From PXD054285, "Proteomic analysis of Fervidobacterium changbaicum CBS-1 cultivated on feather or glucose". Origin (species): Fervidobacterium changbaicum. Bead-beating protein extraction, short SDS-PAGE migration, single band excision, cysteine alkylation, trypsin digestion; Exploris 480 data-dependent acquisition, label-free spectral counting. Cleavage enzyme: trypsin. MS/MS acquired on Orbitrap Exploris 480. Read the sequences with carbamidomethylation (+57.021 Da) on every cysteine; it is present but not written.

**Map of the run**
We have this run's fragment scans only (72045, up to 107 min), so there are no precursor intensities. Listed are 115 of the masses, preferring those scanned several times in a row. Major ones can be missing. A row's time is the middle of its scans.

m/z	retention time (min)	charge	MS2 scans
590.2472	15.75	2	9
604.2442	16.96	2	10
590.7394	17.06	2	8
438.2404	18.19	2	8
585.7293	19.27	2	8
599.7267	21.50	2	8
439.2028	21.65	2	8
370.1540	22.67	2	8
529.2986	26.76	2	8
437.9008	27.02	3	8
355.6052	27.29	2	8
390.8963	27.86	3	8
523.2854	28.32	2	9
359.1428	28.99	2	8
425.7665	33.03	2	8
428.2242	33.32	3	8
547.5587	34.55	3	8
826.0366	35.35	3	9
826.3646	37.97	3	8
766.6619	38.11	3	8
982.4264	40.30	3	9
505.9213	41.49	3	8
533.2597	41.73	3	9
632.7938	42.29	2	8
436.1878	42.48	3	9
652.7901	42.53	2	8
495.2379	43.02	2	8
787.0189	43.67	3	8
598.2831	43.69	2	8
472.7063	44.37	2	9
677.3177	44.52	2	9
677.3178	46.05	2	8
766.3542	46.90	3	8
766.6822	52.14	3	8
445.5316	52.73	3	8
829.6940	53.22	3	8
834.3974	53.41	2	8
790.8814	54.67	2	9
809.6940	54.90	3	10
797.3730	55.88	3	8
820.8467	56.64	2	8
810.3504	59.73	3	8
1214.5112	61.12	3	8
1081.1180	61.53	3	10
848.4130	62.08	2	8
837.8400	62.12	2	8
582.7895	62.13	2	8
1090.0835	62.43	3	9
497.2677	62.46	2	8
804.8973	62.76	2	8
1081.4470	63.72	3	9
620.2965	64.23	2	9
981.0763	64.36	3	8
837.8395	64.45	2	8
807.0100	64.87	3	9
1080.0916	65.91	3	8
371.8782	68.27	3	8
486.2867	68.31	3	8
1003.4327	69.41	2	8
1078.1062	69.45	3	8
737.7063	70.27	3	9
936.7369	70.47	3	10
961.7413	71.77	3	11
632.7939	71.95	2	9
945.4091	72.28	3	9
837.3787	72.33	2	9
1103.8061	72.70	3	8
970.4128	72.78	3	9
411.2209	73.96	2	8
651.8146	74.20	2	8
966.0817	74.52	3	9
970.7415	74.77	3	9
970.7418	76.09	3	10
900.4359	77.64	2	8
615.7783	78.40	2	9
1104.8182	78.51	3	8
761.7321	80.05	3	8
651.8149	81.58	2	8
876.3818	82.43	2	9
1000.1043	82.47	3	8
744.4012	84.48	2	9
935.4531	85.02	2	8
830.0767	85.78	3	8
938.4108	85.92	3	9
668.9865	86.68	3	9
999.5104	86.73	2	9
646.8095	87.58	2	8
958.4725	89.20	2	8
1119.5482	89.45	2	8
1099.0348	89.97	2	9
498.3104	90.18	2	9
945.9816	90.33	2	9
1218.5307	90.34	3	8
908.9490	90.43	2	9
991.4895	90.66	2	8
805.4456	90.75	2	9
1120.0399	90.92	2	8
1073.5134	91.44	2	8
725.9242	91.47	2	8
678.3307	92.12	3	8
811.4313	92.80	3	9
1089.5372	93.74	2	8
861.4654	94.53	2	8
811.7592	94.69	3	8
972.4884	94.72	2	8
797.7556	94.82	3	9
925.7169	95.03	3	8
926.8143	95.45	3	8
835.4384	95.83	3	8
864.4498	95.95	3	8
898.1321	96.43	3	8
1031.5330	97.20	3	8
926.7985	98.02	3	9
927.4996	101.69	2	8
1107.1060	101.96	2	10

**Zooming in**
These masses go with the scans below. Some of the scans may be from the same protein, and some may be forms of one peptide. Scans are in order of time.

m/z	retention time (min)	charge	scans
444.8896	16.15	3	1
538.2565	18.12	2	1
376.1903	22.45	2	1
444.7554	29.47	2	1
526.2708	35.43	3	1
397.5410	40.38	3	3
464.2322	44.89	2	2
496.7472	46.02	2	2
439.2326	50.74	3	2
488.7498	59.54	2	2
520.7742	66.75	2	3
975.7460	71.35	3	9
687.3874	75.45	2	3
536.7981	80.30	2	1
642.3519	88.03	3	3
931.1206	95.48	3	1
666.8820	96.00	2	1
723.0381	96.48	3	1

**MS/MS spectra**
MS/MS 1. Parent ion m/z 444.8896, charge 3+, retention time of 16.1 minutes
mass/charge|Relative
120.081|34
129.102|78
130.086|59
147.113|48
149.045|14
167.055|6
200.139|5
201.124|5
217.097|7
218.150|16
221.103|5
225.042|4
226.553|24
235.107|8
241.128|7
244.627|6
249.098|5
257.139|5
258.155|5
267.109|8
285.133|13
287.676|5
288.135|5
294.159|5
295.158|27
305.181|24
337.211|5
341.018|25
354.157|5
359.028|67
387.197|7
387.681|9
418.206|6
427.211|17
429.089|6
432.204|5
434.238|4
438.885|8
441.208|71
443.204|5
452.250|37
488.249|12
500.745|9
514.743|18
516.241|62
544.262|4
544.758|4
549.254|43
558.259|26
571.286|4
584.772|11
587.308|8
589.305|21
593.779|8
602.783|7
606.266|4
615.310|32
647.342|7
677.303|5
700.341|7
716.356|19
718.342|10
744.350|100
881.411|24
Marked peaks: 147.113 (y1); 218.150 (y2); 305.181 (y3); 452.250 (y4); 589.305 (y5); 295.158 (y5++); 258.155 (b2); 387.197 (b3); 516.241 (b4); 615.310 (b5); 744.350 (b6); 881.411 (b7); 441.208 (b7++); 514.743 (b8++); 558.259 (b9++); 593.779 (b10++); 129.102 (y1-H2O); 130.086 (y1-NH3); 200.139 (y2-H2O); 201.124 (y2-NH3); 434.238 (y4-H2O); 700.341 (y6-H2O); 241.128 (b2-NH3); 432.204 (b7-H2O++); 549.254 (b9-H2O++); 584.772 (b10-H2O++); 488.249 (a4); 716.356 (a6); 438.885 (precursor-H2O+++); 217.097 (int FS-H2O); 235.107 (int FS); 249.098 (int EH-H2O); 257.139 (int HF-CO); 267.109 (int EH); 285.133 (int HF); 443.204 (int HFSA); 120.081 (immonium F)
First choice: TREEVEHFSAK
Certainty: almost certain, 99%
Alternatives: none

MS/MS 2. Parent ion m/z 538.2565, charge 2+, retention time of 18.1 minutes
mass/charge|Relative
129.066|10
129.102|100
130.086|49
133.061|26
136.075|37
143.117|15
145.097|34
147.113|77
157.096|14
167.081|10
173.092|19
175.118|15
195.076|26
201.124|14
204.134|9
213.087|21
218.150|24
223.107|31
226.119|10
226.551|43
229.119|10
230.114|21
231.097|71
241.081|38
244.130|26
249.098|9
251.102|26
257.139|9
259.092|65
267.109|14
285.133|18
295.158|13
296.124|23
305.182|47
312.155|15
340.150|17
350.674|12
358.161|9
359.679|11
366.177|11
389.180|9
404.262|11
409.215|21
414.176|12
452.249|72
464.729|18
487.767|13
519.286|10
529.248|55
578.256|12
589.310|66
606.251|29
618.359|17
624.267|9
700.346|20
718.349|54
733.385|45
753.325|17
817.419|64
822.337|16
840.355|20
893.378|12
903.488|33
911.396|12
Relative to scan 1, this peptide measures about 257.15 Da lighter. The peaks in common include scan 1's y1, y2, y3, y4, y5 and y5++. Moved by the same mass: that scan's b4 to 259.092 (b2 here), b5 to 358.161 (b3 here), b7 to 624.267 (b5 here).
Marked peaks: 147.113 (y1); 218.150 (y2); 305.182 (y3); 452.249 (y4); 589.310 (y5); 295.158 (y5++); 718.349 (y6); 359.679 (y6++); 817.419 (y7); 409.215 (y7++); 259.092 (b2); 358.161 (b3); 624.267 (b5); 129.102 (y1-H2O); 130.086 (y1-NH3); 201.124 (y2-NH3); 700.346 (y6-H2O); 350.674 (y6-H2O++); 464.729 (y8-H2O++); 241.081 (b2-H2O); 340.150 (b3-H2O); 606.251 (b5-H2O); 753.325 (b6-H2O); 840.355 (b7-H2O); 911.396 (b8-H2O); 231.097 (a2); 529.248 (precursor-H2O++); 229.119 (int EV); 249.098 (int EH-H2O); 257.139 (int HF-CO); 267.109 (int EH); 285.133 (int HF); 366.177 (int VEH); 414.176 (int EHF)
First choice: EEVEHFSAK
Certainty: almost certain, 99%
Alternatives: none

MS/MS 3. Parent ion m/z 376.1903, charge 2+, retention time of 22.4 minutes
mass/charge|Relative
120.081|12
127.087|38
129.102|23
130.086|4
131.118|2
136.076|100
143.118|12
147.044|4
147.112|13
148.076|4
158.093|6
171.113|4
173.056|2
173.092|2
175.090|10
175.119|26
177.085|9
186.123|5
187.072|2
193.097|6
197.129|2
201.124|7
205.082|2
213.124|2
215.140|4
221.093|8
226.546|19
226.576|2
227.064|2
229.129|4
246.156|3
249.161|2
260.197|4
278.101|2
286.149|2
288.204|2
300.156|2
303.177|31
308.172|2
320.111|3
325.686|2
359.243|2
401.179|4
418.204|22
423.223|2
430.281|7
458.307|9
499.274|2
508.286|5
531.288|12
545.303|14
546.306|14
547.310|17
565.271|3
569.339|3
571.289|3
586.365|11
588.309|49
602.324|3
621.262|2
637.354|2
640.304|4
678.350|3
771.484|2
Marked peaks: 175.119 (y1); 246.156 (y2); 303.177 (y3); 418.204 (y4); 531.288 (y5); 588.309 (y6); 221.093 (b2); 158.093 (y1-NH3); 229.129 (y2-NH3); 286.149 (y3-NH3); 401.179 (y4-NH3); 571.289 (y6-NH3); 193.097 (a2); 143.118 (int GI-CO); 171.113 (int GI); 173.056 (int DG); 136.076 (immonium Y)
First choice: YGIDGAR
Certainty: almost certain, 99%
Alternatives: none

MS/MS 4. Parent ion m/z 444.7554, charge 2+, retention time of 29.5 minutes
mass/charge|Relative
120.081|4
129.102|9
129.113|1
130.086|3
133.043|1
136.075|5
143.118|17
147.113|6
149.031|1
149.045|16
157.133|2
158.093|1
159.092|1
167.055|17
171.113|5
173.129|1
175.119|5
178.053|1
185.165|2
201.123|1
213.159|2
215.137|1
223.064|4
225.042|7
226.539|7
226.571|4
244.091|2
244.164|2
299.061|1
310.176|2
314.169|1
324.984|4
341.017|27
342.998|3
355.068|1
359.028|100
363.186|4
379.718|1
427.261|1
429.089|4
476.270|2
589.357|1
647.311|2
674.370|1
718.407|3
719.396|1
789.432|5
Marked peaks: 147.113 (y1); 363.186 (y3); 476.270 (y4); 589.357 (y5); 718.407 (y6); 789.432 (y7); 171.113 (b2); 129.102 (y1-H2O); 130.086 (y1-NH3); 143.118 (a2)
First choice: VAEIISEK
Certainty: almost certain, 99%
Alternatives: none

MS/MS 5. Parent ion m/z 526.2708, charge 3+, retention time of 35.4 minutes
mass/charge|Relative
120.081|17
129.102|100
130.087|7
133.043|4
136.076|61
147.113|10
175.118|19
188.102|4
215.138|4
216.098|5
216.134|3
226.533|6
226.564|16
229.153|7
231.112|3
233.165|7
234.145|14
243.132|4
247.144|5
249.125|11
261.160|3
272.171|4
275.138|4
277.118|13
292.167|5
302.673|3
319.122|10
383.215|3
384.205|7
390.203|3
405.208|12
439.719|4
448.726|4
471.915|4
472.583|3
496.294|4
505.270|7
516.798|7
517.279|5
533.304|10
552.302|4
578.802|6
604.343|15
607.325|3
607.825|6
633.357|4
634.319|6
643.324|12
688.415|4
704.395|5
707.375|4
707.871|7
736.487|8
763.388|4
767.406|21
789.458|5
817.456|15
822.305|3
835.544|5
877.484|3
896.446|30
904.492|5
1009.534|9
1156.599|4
Marked peaks: 175.118 (y1); 405.208 (y3); 533.304 (y4); 604.343 (y5); 302.673 (y5++); 767.406 (y6); 384.205 (y6++); 896.446 (y7); 448.726 (y7++); 1009.534 (y8); 505.270 (y8++); 1156.599 (y9); 578.802 (y9++); 643.324 (y10++); 707.375 (y11++); 471.915 (y11+++); 292.167 (b2); 439.719 (y7-H2O++); 634.319 (y10-H2O++); 275.138 (b2-NH3); 215.138 (int IE-CO); 233.165 (int FI-CO); 243.132 (int IE); 249.125 (int EF-CO); 261.160 (int FI); 277.118 (int EF); 390.203 (int EFI); 120.081 (immonium F); 136.076 (immonium Y)
First choice: YKEFIEYAKTER
Certainty: almost certain, 99%
Alternatives: none

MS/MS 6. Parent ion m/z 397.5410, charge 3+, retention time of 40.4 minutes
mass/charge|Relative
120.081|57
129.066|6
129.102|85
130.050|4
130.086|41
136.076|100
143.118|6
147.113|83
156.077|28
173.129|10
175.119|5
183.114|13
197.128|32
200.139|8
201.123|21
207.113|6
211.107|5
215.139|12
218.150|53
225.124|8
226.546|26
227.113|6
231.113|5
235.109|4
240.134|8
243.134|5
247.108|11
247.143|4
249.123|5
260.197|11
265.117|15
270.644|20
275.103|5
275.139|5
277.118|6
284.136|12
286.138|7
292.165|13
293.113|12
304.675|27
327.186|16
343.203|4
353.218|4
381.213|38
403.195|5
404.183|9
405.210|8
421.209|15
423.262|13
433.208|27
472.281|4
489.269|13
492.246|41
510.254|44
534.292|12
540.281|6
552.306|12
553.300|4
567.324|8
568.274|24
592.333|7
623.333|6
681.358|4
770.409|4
Against scan 5, the neutral mass is about 386.19 Da lighter. The peaks in common include that scan's b2. Moved by the same mass: that scan's y4 to 147.113 (y1 here), y5 to 218.150 (y2 here), y6 to 381.213 (y3 here), y7 to 510.254 (y4 here), y8 to 623.333 (y5 here).
Marked peaks: 147.113 (y1); 218.150 (y2); 381.213 (y3); 510.254 (y4); 623.333 (y5); 770.409 (y6); 292.165 (b2); 421.209 (b3); 211.107 (b3++); 568.274 (b4); 681.358 (b5); 129.102 (y1-H2O); 130.086 (y1-NH3); 200.139 (y2-H2O); 201.123 (y2-NH3); 492.246 (y4-H2O); 275.139 (b2-NH3); 403.195 (b3-H2O); 404.183 (b3-NH3); 540.281 (a4); 207.113 (int YA-CO); 215.139 (int IE-CO); 225.124 (int IE-H2O); 235.109 (int YA); 243.134 (int IE); 249.123 (int EF-CO); 265.117 (int EY-CO); 275.103 (int EY-H2O); 277.118 (int EF); 293.113 (int EY); 405.210 (int KEF); 120.081 (immonium F); 136.076 (immonium Y)
First choice: YKEFIEYAK
Certainty: almost certain, 99%
Alternatives: none

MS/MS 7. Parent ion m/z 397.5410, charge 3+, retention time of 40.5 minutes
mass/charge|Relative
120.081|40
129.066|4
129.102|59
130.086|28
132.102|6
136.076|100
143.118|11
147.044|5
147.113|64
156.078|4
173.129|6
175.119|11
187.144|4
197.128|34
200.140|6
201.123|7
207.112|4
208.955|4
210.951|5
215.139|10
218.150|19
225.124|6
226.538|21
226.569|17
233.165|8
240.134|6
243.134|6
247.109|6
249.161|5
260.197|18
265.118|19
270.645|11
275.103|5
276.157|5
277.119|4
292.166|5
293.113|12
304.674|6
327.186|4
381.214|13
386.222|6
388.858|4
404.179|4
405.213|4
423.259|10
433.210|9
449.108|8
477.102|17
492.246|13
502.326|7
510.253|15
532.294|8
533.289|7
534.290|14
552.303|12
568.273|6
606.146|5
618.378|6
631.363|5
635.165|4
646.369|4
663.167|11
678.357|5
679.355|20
Same precursor as scan 6 and at about the same time. Shared peaks include that scan's b2, b4, y1, y2, y3 and y4.
Marked peaks: 147.113 (y1); 218.150 (y2); 381.214 (y3); 510.253 (y4); 292.166 (b2); 568.273 (b4); 129.102 (y1-H2O); 130.086 (y1-NH3); 200.140 (y2-H2O); 201.123 (y2-NH3); 492.246 (y4-H2O); 404.179 (b3-NH3); 405.213 (int KEF); 120.081 (immonium F); 136.076 (immonium Y)
First choice: YKEFIEYAK
Certainty: almost certain, 99%
Alternatives: none

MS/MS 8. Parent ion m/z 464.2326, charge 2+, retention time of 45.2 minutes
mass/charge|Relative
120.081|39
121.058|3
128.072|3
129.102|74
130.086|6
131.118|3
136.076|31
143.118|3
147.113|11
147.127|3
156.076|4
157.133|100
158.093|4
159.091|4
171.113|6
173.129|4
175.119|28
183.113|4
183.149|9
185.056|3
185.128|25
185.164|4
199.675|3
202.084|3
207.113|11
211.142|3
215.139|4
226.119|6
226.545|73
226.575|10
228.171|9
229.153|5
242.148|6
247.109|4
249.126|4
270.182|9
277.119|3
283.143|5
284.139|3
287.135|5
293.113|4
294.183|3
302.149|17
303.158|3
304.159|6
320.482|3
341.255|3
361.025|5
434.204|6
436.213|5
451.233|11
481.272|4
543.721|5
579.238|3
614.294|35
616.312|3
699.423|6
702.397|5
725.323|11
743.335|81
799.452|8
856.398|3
Marked peaks: 175.119 (y1); 304.159 (y2); 451.233 (y3); 614.294 (y4); 743.335 (y5); 185.128 (b2); 158.093 (y1-NH3); 287.135 (y2-NH3); 434.204 (y3-NH3); 725.323 (y5-H2O); 157.133 (a2); 277.119 (int FE); 293.113 (int EY); 120.081 (immonium F); 136.076 (immonium Y)
First choice: AIEYFER
Certainty: almost certain, 99%
Alternatives: none

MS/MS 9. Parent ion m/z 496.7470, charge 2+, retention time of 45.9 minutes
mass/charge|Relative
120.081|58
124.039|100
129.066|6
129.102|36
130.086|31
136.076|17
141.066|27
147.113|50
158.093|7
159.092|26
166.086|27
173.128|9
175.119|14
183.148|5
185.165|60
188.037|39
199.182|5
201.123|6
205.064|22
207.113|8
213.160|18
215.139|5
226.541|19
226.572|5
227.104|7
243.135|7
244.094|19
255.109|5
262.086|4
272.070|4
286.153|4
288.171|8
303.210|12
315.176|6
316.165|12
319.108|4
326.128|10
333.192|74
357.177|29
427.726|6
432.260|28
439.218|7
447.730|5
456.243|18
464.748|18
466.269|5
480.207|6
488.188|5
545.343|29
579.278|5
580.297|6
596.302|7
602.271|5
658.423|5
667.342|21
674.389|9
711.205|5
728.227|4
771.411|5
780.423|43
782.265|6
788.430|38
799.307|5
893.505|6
Marked peaks: 147.113 (y1); 333.192 (y2); 432.260 (y3); 545.343 (y4); 674.389 (y5); 788.430 (y6); 205.064 (b2); 319.108 (b3); 129.102 (y1-H2O); 130.086 (y1-NH3); 316.165 (y2-NH3); 141.066 (b2-CH4SO); 255.109 (b3-CH4SO); 596.302 (b6-CH4SO); 464.748 (precursor-CH4SO++); 357.177 (int NEL); 456.243 (int NELV); 159.092 (immonium W)
First choice: GM(+15.99)NELVWK
Certainty: almost certain, 99%
Alternatives: none

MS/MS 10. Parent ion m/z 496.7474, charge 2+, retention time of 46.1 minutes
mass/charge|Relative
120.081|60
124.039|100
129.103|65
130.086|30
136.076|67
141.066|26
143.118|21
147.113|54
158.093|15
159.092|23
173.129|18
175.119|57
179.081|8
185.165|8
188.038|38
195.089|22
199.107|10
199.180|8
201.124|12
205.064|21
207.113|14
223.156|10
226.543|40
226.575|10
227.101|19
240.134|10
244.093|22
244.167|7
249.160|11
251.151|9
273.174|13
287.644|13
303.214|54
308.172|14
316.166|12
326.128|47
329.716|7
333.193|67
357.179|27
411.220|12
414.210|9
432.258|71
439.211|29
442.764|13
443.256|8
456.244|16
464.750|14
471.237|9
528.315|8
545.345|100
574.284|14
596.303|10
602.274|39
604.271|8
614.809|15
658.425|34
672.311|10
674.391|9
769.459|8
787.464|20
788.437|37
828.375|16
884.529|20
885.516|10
The same precursor as scan 9 and at about the same time. The peaks in common include scan 9's b2, y1, y2, y3, y4, y5 and y6.
Marked peaks: 147.113 (y1); 333.193 (y2); 432.258 (y3); 545.345 (y4); 273.174 (y4++); 674.391 (y5); 788.437 (y6); 205.064 (b2); 129.103 (y1-H2O); 130.086 (y1-NH3); 316.166 (y2-NH3); 528.315 (y4-NH3); 141.066 (b2-CH4SO); 596.303 (b6-CH4SO); 828.375 (b7-H2O); 464.750 (precursor-CH4SO++); 357.179 (int NEL); 456.244 (int NELV); 159.092 (immonium W)
First choice: GM(+15.99)NELVWK
Certainty: almost certain, 99%
Alternatives: none
Further peaks fit a co-eluting peptide: MGHIYPEILEKR, 3+, precursor 495.93. Ions: 175.119 (y1); 303.214 (y2); 326.128 (b3); 439.211 (b4); 602.274 (b5); 658.425 (y5); 787.464 (y6)

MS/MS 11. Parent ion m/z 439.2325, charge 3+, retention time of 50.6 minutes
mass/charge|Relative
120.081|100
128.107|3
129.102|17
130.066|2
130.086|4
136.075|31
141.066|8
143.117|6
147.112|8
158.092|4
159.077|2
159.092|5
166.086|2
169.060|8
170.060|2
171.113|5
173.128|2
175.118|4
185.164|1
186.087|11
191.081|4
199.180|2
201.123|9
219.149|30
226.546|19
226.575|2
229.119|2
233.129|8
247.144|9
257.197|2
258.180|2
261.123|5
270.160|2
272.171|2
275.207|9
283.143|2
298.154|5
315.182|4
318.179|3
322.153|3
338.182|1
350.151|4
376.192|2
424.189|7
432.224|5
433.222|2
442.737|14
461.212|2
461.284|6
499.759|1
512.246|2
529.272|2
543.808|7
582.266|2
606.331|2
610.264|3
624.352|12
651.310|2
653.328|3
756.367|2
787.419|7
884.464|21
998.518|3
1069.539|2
Marked peaks: 147.112 (y1); 275.207 (y2); 461.284 (y3); 624.352 (y4); 787.419 (y5); 884.464 (y6); 442.737 (y6++); 998.518 (y7); 499.759 (y7++); 1069.539 (y8); 247.144 (b2); 318.179 (b3); 432.224 (b4); 529.272 (b5); 129.102 (y1-H2O); 130.086 (y1-NH3); 257.197 (y2-H2O); 258.180 (y2-NH3); 512.246 (b5-NH3); 219.149 (a2); 433.222 (precursor-H2O+++); 143.117 (int VA-CO); 158.092 (int AN-CO); 171.113 (int VA); 186.087 (int AN); 233.129 (int PY-CO); 261.123 (int PY); 315.182 (int WK); 322.153 (int YW-CO); 350.151 (int YW); 424.189 (int PYY); 610.264 (int PYYW); 120.081 (immonium F); 136.075 (immonium Y); 159.092 (immonium W)
First choice: FVANPYYWKK
Certainty: more likely than not, 75%
Alternatives: none

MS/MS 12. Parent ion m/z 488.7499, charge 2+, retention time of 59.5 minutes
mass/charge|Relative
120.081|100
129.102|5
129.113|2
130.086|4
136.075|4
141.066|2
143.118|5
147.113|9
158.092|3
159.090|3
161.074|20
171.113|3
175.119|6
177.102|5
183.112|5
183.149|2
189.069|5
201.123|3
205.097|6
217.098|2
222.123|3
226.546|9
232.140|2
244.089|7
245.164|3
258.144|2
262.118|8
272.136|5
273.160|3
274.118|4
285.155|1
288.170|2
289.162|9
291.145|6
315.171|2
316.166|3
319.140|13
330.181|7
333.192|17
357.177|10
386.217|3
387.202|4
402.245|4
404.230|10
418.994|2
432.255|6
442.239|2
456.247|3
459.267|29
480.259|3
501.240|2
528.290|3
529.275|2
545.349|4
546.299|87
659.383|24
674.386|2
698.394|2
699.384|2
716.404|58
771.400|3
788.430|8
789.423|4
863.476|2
Against scan 9, the neutral mass is about 15.99 Da lighter. Recurring here: scan 9's y1, y2, y4, y5 and y6. Shifted by that mass: that scan's b2 to 189.069.
Marked peaks: 147.113 (y1); 333.192 (y2); 545.349 (y4); 674.386 (y5); 788.430 (y6); 189.069 (b2); 129.102 (y1-H2O); 130.086 (y1-NH3); 316.166 (y2-NH3); 771.400 (y6-NH3); 161.074 (a2); 159.090 (immonium W)
First choice: GMNELVWK
Certainty: highly likely, 90%
Alternatives: none

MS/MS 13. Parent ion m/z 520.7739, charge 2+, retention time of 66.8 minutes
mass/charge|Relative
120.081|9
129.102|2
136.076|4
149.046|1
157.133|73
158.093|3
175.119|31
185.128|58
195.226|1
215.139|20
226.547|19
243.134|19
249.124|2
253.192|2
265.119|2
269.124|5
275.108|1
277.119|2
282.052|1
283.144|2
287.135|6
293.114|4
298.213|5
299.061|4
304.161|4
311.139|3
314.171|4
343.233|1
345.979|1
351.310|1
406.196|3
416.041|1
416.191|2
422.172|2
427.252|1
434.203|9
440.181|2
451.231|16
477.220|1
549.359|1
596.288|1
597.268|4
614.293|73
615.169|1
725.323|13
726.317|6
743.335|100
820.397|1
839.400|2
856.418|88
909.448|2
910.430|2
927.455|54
Relative to scan 8, the neutral mass is about 113.08 Da heavier. Recurring here: that scan's y1, y2, y3, y4 and y5. Moved by the same mass: that scan's b2 to 298.213 (b3 here).
Marked peaks: 175.119 (y1); 304.161 (y2); 451.231 (y3); 614.293 (y4); 743.335 (y5); 856.418 (y6); 927.455 (y7); 185.128 (b2); 298.213 (b3); 427.252 (b4); 158.093 (y1-NH3); 287.135 (y2-NH3); 434.203 (y3-NH3); 596.288 (y4-H2O); 597.268 (y4-NH3); 725.323 (y5-H2O); 839.400 (y6-NH3); 909.448 (y7-H2O); 910.430 (y7-NH3); 157.133 (a2); 215.139 (int IE-CO); 243.134 (int IE); 249.124 (int FE-CO); 265.119 (int EY-CO); 277.119 (int FE); 283.144 (int YF-CO); 293.114 (int EY); 311.139 (int YF); 314.171 (int AIE); 406.196 (int IEY); 422.172 (int EYF-H2O); 440.181 (int EYF); 120.081 (immonium F); 136.076 (immonium Y)
First choice: LAIEYFER
Certainty: almost certain, 99%
Alternatives: none

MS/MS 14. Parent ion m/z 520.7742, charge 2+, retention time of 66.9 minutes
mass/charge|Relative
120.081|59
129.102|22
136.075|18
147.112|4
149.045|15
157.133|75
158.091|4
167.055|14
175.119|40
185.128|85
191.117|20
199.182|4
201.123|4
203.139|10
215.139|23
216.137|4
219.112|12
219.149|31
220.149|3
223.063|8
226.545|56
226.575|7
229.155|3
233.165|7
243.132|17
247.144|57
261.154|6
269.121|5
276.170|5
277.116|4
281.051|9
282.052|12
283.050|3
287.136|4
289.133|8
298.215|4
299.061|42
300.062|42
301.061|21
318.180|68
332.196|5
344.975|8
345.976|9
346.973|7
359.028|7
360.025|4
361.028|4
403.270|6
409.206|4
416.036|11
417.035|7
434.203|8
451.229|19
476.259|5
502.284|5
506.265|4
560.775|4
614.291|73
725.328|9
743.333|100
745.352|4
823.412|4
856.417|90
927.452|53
The same precursor as scan 13 and at about the same time. Shared peaks include scan 13's b2, b3, y1, y3, y4, y5, y6 and y7.
Marked peaks: 175.119 (y1); 451.229 (y3); 614.291 (y4); 743.333 (y5); 856.417 (y6); 927.452 (y7); 185.128 (b2); 298.215 (b3); 158.091 (y1-NH3); 287.136 (y2-NH3); 434.203 (y3-NH3); 725.328 (y5-H2O); 157.133 (a2); 215.139 (int IE-CO); 243.132 (int IE); 277.116 (int FE); 120.081 (immonium F); 136.075 (immonium Y)
First choice: LAIEYFER
Certainty: almost certain, 99%
Alternatives: none

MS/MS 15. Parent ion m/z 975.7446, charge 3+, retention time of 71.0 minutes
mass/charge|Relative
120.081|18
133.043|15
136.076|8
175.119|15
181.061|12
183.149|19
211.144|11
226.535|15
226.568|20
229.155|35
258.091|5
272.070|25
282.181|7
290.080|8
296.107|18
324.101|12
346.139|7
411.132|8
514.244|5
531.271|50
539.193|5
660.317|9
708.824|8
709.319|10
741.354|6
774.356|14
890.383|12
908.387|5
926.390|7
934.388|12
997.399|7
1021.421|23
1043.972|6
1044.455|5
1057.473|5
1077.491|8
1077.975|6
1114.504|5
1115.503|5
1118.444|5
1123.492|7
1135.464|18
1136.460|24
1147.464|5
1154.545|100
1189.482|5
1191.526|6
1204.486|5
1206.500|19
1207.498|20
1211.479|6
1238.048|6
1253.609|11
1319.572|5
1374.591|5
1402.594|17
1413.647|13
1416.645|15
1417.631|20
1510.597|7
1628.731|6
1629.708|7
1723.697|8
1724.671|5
Marked peaks: none
First choice: no confident match

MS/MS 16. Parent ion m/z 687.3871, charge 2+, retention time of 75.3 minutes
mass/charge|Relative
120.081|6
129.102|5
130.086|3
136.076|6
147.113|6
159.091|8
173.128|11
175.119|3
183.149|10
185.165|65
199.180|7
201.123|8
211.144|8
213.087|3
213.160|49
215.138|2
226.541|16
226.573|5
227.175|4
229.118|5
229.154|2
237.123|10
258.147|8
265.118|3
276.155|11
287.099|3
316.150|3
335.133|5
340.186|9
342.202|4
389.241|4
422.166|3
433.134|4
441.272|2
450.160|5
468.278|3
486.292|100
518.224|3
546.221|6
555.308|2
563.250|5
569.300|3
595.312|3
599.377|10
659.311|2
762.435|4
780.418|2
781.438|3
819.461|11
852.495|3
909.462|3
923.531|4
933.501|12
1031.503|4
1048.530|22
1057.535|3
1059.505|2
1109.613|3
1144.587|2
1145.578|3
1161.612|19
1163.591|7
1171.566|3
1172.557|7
Marked peaks: 147.113 (y1); 276.155 (y2); 389.241 (y3); 486.292 (y4); 599.377 (y5); 762.435 (y6); 819.461 (y7); 933.501 (y8); 1048.530 (y9); 1161.612 (y10); 213.160 (b2); 441.272 (b4); 555.308 (b5); 129.102 (y1-H2O); 130.086 (y1-NH3); 258.147 (y2-H2O); 468.278 (y4-H2O); 1031.503 (y9-NH3); 1144.587 (y10-NH3); 595.312 (b6-NH3); 185.165 (a2); 183.149 (int IP-CO); 199.180 (int LL-CO); 201.123 (int LD-CO); 211.144 (int IP); 227.175 (int LL); 229.118 (int LD); 287.099 (int DNG); 335.133 (int NGY); 340.186 (int PLE); 342.202 (int LLD); 450.160 (int DNGY); 136.076 (immonium Y)
First choice: VLLDNGYIPLEK
Certainty: almost certain, 99%
Alternatives: none

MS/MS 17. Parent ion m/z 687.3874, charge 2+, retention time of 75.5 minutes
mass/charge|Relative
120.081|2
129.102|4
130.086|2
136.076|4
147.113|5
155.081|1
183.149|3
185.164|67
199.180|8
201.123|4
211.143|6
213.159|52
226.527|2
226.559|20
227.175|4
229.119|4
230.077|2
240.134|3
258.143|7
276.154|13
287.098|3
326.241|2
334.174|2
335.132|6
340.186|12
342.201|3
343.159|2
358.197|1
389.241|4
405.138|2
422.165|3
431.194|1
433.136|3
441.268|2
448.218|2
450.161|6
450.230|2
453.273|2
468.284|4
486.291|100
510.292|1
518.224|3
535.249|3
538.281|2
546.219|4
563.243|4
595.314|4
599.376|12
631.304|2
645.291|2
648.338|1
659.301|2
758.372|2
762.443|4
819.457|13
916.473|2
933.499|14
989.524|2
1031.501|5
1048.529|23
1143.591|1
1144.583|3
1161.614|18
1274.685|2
Same precursor as scan 16 and at about the same time. Recurring here: that scan's y3, y4, y5, y6, y7, y8, y9 and y10.
Marked peaks: 147.113 (y1); 276.154 (y2); 389.241 (y3); 486.291 (y4); 599.376 (y5); 762.443 (y6); 819.457 (y7); 933.499 (y8); 1048.529 (y9); 1161.614 (y10); 1274.685 (y11); 213.159 (b2); 326.241 (b3); 441.268 (b4); 129.102 (y1-H2O); 130.086 (y1-NH3); 258.143 (y2-H2O); 468.284 (y4-H2O); 916.473 (y8-NH3); 1031.501 (y9-NH3); 1143.591 (y10-H2O); 1144.583 (y10-NH3); 538.281 (b5-NH3); 595.314 (b6-NH3); 758.372 (b7-NH3); 185.164 (a2); 183.149 (int IP-CO); 199.180 (int LL-CO); 201.123 (int LD-CO); 211.143 (int IP); 227.175 (int LL); 229.119 (int LD); 230.077 (int DN); 287.098 (int DNG); 334.174 (int GYI); 335.132 (int NGY); 340.186 (int PLE); 342.201 (int LLD); 343.159 (int LDN); 448.218 (int NGYI); 450.161 (int DNGY); 453.273 (int IPLE); 136.076 (immonium Y)
First choice: VLLDNGYIPLEK
Certainty: almost certain, 99%
Alternatives: none

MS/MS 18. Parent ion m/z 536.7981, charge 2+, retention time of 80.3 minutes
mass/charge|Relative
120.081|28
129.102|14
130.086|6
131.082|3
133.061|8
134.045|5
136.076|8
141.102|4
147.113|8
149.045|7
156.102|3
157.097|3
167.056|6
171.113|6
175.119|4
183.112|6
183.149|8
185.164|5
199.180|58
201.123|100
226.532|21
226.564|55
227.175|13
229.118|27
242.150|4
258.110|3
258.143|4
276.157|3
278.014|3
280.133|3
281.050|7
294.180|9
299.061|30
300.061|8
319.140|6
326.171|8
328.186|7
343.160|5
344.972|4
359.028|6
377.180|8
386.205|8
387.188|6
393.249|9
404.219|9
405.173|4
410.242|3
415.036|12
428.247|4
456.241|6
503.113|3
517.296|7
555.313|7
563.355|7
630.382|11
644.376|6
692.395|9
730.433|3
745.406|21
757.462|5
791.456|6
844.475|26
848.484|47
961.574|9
Marked peaks: 147.113 (y1); 276.157 (y2); 517.296 (y4); 630.382 (y5); 745.406 (y6); 844.475 (y7); 229.118 (b2); 328.186 (b3); 129.102 (y1-H2O); 130.086 (y1-NH3); 258.143 (y2-H2O); 386.205 (y3-H2O); 387.188 (y3-NH3); 201.123 (a2)
First choice: DIVDLLQEK
Certainty: almost certain, 99%
Alternatives: none

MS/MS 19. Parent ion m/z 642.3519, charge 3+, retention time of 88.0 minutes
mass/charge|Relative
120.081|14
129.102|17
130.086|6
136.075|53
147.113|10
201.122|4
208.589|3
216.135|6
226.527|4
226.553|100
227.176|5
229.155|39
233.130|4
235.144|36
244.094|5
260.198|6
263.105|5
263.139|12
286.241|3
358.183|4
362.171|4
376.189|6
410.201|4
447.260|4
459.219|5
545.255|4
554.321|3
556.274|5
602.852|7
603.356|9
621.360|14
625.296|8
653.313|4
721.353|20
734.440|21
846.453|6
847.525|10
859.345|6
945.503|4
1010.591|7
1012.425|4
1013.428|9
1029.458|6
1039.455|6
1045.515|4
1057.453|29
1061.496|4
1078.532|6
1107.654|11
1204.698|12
Marked peaks: 147.113 (y1); 260.198 (y2); 621.360 (y5); 734.440 (y6); 847.525 (y7); 1010.591 (y8); 1107.654 (y9); 554.321 (y9++); 1204.698 (y10); 602.852 (y10++); 263.139 (b2); 721.353 (b6); 1078.532 (b9); 129.102 (y1-H2O); 130.086 (y1-NH3); 603.356 (y5-H2O); 1061.496 (b9-NH3); 235.144 (a2); 216.135 (int SK); 227.176 (int IL); 244.094 (int DQ); 263.105 (int FD); 362.171 (int FDV); 376.189 (int LFD); 459.219 (int SKDQ); 120.081 (immonium F); 136.075 (immonium Y)
First choice: YVSKDQPPYILFDVIK
Certainty: almost certain, 99%
Alternatives: none

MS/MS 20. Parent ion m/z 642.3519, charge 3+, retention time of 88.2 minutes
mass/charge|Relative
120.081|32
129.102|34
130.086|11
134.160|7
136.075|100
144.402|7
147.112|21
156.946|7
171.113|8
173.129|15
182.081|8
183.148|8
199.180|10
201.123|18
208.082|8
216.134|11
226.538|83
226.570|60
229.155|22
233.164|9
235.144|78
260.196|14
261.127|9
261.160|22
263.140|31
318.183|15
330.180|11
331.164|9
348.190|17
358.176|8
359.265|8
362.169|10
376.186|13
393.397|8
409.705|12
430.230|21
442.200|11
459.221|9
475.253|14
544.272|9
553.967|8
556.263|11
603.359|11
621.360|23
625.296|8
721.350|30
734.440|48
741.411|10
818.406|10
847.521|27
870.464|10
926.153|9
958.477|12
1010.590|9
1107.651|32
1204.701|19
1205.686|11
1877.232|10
The same precursor as scan 19 and at about the same time. Recurring here: that scan's y1, y2, y5, y6, y7, y8, y9 and y10.
Marked peaks: 147.112 (y1); 260.196 (y2); 359.265 (y3); 621.360 (y5); 734.440 (y6); 847.521 (y7); 1010.590 (y8); 1107.651 (y9); 1204.701 (y10); 263.140 (b2); 721.350 (b6); 818.406 (b7); 409.705 (b7++); 129.102 (y1-H2O); 130.086 (y1-NH3); 603.359 (y5-H2O); 235.144 (a2); 216.134 (int SK); 233.164 (int LF-CO); 261.160 (int LF); 358.176 (int PPY); 362.169 (int FDV); 376.186 (int LFD); 430.230 (int VSKD); 459.221 (int SKDQ); 475.253 (int LFDV); 120.081 (immonium F); 136.075 (immonium Y)
First choice: YVSKDQPPYILFDVIK
Certainty: almost certain, 99%
Alternatives: none

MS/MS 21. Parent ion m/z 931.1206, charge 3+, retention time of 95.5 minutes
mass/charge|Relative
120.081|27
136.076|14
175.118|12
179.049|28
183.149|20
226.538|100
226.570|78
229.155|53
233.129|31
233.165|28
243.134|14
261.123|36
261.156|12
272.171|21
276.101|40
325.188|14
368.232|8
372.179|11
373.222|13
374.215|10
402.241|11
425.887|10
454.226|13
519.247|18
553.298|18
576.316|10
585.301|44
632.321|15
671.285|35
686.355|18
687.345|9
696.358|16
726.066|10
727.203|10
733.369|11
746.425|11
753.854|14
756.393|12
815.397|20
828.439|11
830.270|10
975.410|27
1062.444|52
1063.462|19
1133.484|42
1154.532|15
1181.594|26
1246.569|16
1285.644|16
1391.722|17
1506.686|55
Marked peaks: 175.118 (y1); 272.171 (y2); 373.222 (y3); 585.301 (y5); 686.355 (y6); 815.397 (y7); 975.410 (y8); 1062.444 (y9); 1133.484 (y10); 1246.569 (y11); 1506.686 (y13); 753.854 (y13++); 261.156 (b2); 519.247 (b4); 632.321 (b5); 733.369 (b6); 1285.644 (b11); 233.165 (a2); 233.129 (int PY-CO); 243.134 (int IE); 261.123 (int PY); 325.188 (int PNL); 454.226 (int PNLE); 553.298 (int PNLEV); 120.081 (immonium F); 136.076 (immonium Y)
First choice: FIEEITPNLEVPYIASCETPDTPR
Certainty: almost certain, 99%
Alternatives: none

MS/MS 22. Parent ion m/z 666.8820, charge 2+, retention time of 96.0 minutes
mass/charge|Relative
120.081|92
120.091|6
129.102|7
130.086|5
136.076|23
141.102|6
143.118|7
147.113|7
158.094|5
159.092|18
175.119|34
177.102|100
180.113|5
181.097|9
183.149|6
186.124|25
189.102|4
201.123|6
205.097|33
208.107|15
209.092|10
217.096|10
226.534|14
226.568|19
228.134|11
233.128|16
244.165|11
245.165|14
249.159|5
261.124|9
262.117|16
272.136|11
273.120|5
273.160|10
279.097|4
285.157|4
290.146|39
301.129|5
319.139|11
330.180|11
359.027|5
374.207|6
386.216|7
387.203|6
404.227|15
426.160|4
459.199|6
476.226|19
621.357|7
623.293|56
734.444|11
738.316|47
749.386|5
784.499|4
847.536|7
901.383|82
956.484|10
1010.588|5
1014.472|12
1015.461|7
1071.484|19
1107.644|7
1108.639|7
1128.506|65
Relative to scan 19, this peptide measures about 592.28 Da lighter. Recurring here: that scan's y1, y5, y6, y7, y8 and y9.
Marked peaks: 147.113 (y1); 621.357 (y5); 734.444 (y6); 847.536 (y7); 1010.588 (y8); 1107.644 (y9); 129.102 (y1-H2O); 130.086 (y1-NH3); 208.107 (b2-H2O); 209.092 (b2-NH3); 956.484 (b8-H2O); 120.081 (immonium F); 136.076 (immonium Y); 1108.639 (y9 M+1)
First choice: QPPYILFDVIK
Certainty: highly likely, 95%
Alternatives: none

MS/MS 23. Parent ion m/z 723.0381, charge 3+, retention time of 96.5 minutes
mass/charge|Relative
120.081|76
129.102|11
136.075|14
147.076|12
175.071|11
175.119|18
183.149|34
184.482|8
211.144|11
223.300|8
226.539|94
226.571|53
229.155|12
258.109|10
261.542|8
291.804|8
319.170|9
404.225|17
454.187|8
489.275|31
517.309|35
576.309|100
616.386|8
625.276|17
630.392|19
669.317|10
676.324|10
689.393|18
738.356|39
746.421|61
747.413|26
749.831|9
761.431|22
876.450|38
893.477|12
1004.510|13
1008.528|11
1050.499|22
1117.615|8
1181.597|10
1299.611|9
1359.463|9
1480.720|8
Marked peaks: 175.119 (y1); 404.225 (y4); 517.309 (y5); 630.392 (y6); 761.431 (y7); 876.450 (y8); 1004.510 (y9); 1117.615 (y10); 625.276 (b6); 738.356 (b7); 1050.499 (b10); 669.317 (int PSQLQD)
First choice: IDMGHALPSQLQDMIISAAR
Certainty: almost certain, 99%
Alternatives: none

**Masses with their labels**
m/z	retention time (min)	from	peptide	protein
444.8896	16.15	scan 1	TREEVEHFSAK	M18 family aminopeptidase (A0ABX5QQN0)
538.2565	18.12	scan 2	EEVEHFSAK	M18 family aminopeptidase (A0ABX5QQN0)
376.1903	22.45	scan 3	YGIDGAR	Maltodextrin glycosyltransferase (A0ABX5QSK9)
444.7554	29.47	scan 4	VAEIISEK	acpP
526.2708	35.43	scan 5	YKEFIEYAKTER	M18 family aminopeptidase (A0ABX5QQN0)
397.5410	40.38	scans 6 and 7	YKEFIEYAK	M18 family aminopeptidase (A0ABX5QQN0)
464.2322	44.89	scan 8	AIEYFER	M18 family aminopeptidase (A0ABX5QQN0)
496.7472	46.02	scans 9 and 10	GM(+15.99)NELVWK	M18 family aminopeptidase (A0ABX5QQN0)
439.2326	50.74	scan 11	FVANPYYWKK (uncertain)	-
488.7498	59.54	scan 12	GMNELVWK	M18 family aminopeptidase (A0ABX5QQN0)
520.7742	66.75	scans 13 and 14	LAIEYFER	M18 family aminopeptidase (A0ABX5QQN0)
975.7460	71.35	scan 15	no label	-
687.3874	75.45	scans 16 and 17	VLLDNGYIPLEK	M18 family aminopeptidase (A0ABX5QQN0)
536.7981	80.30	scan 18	DIVDLLQEK	acpP
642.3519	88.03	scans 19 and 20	YVSKDQPPYILFDVIK	Maltodextrin glycosyltransferase (A0ABX5QSK9)
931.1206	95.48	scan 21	FIEEITPNLEVPYIASCETPDTPR	Maltodextrin glycosyltransferase (A0ABX5QSK9)
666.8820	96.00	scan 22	QPPYILFDVIK	Maltodextrin glycosyltransferase (A0ABX5QSK9)
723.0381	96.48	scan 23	IDMGHALPSQLQDMIISAAR	Maltodextrin glycosyltransferase (A0ABX5QSK9)

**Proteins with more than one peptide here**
- Scans 1, 2, 5, 6, 7, 8, 9, 10, 12, 13, 14, 16 and 17: 8 peptides of M18 family aminopeptidase (CBS1_02125, A0ABX5QQN0). These scans cover residues 2-9 and 12-54 of its 447 residues.
- Scans 3, 19, 20, 21, 22 and 23: 5 peptides of Maltodextrin glycosyltransferase (CBS1_04655, A0ABX5QSK9). These scans cover residues 336-351, 379-405 and 451-474 of its 668 residues.
- Scans 4 and 18: 2 peptides of Acyl carrier protein (acpP, A0ABX5QS08). These scans cover residues 10-17 and 70-78 of its 83 residues.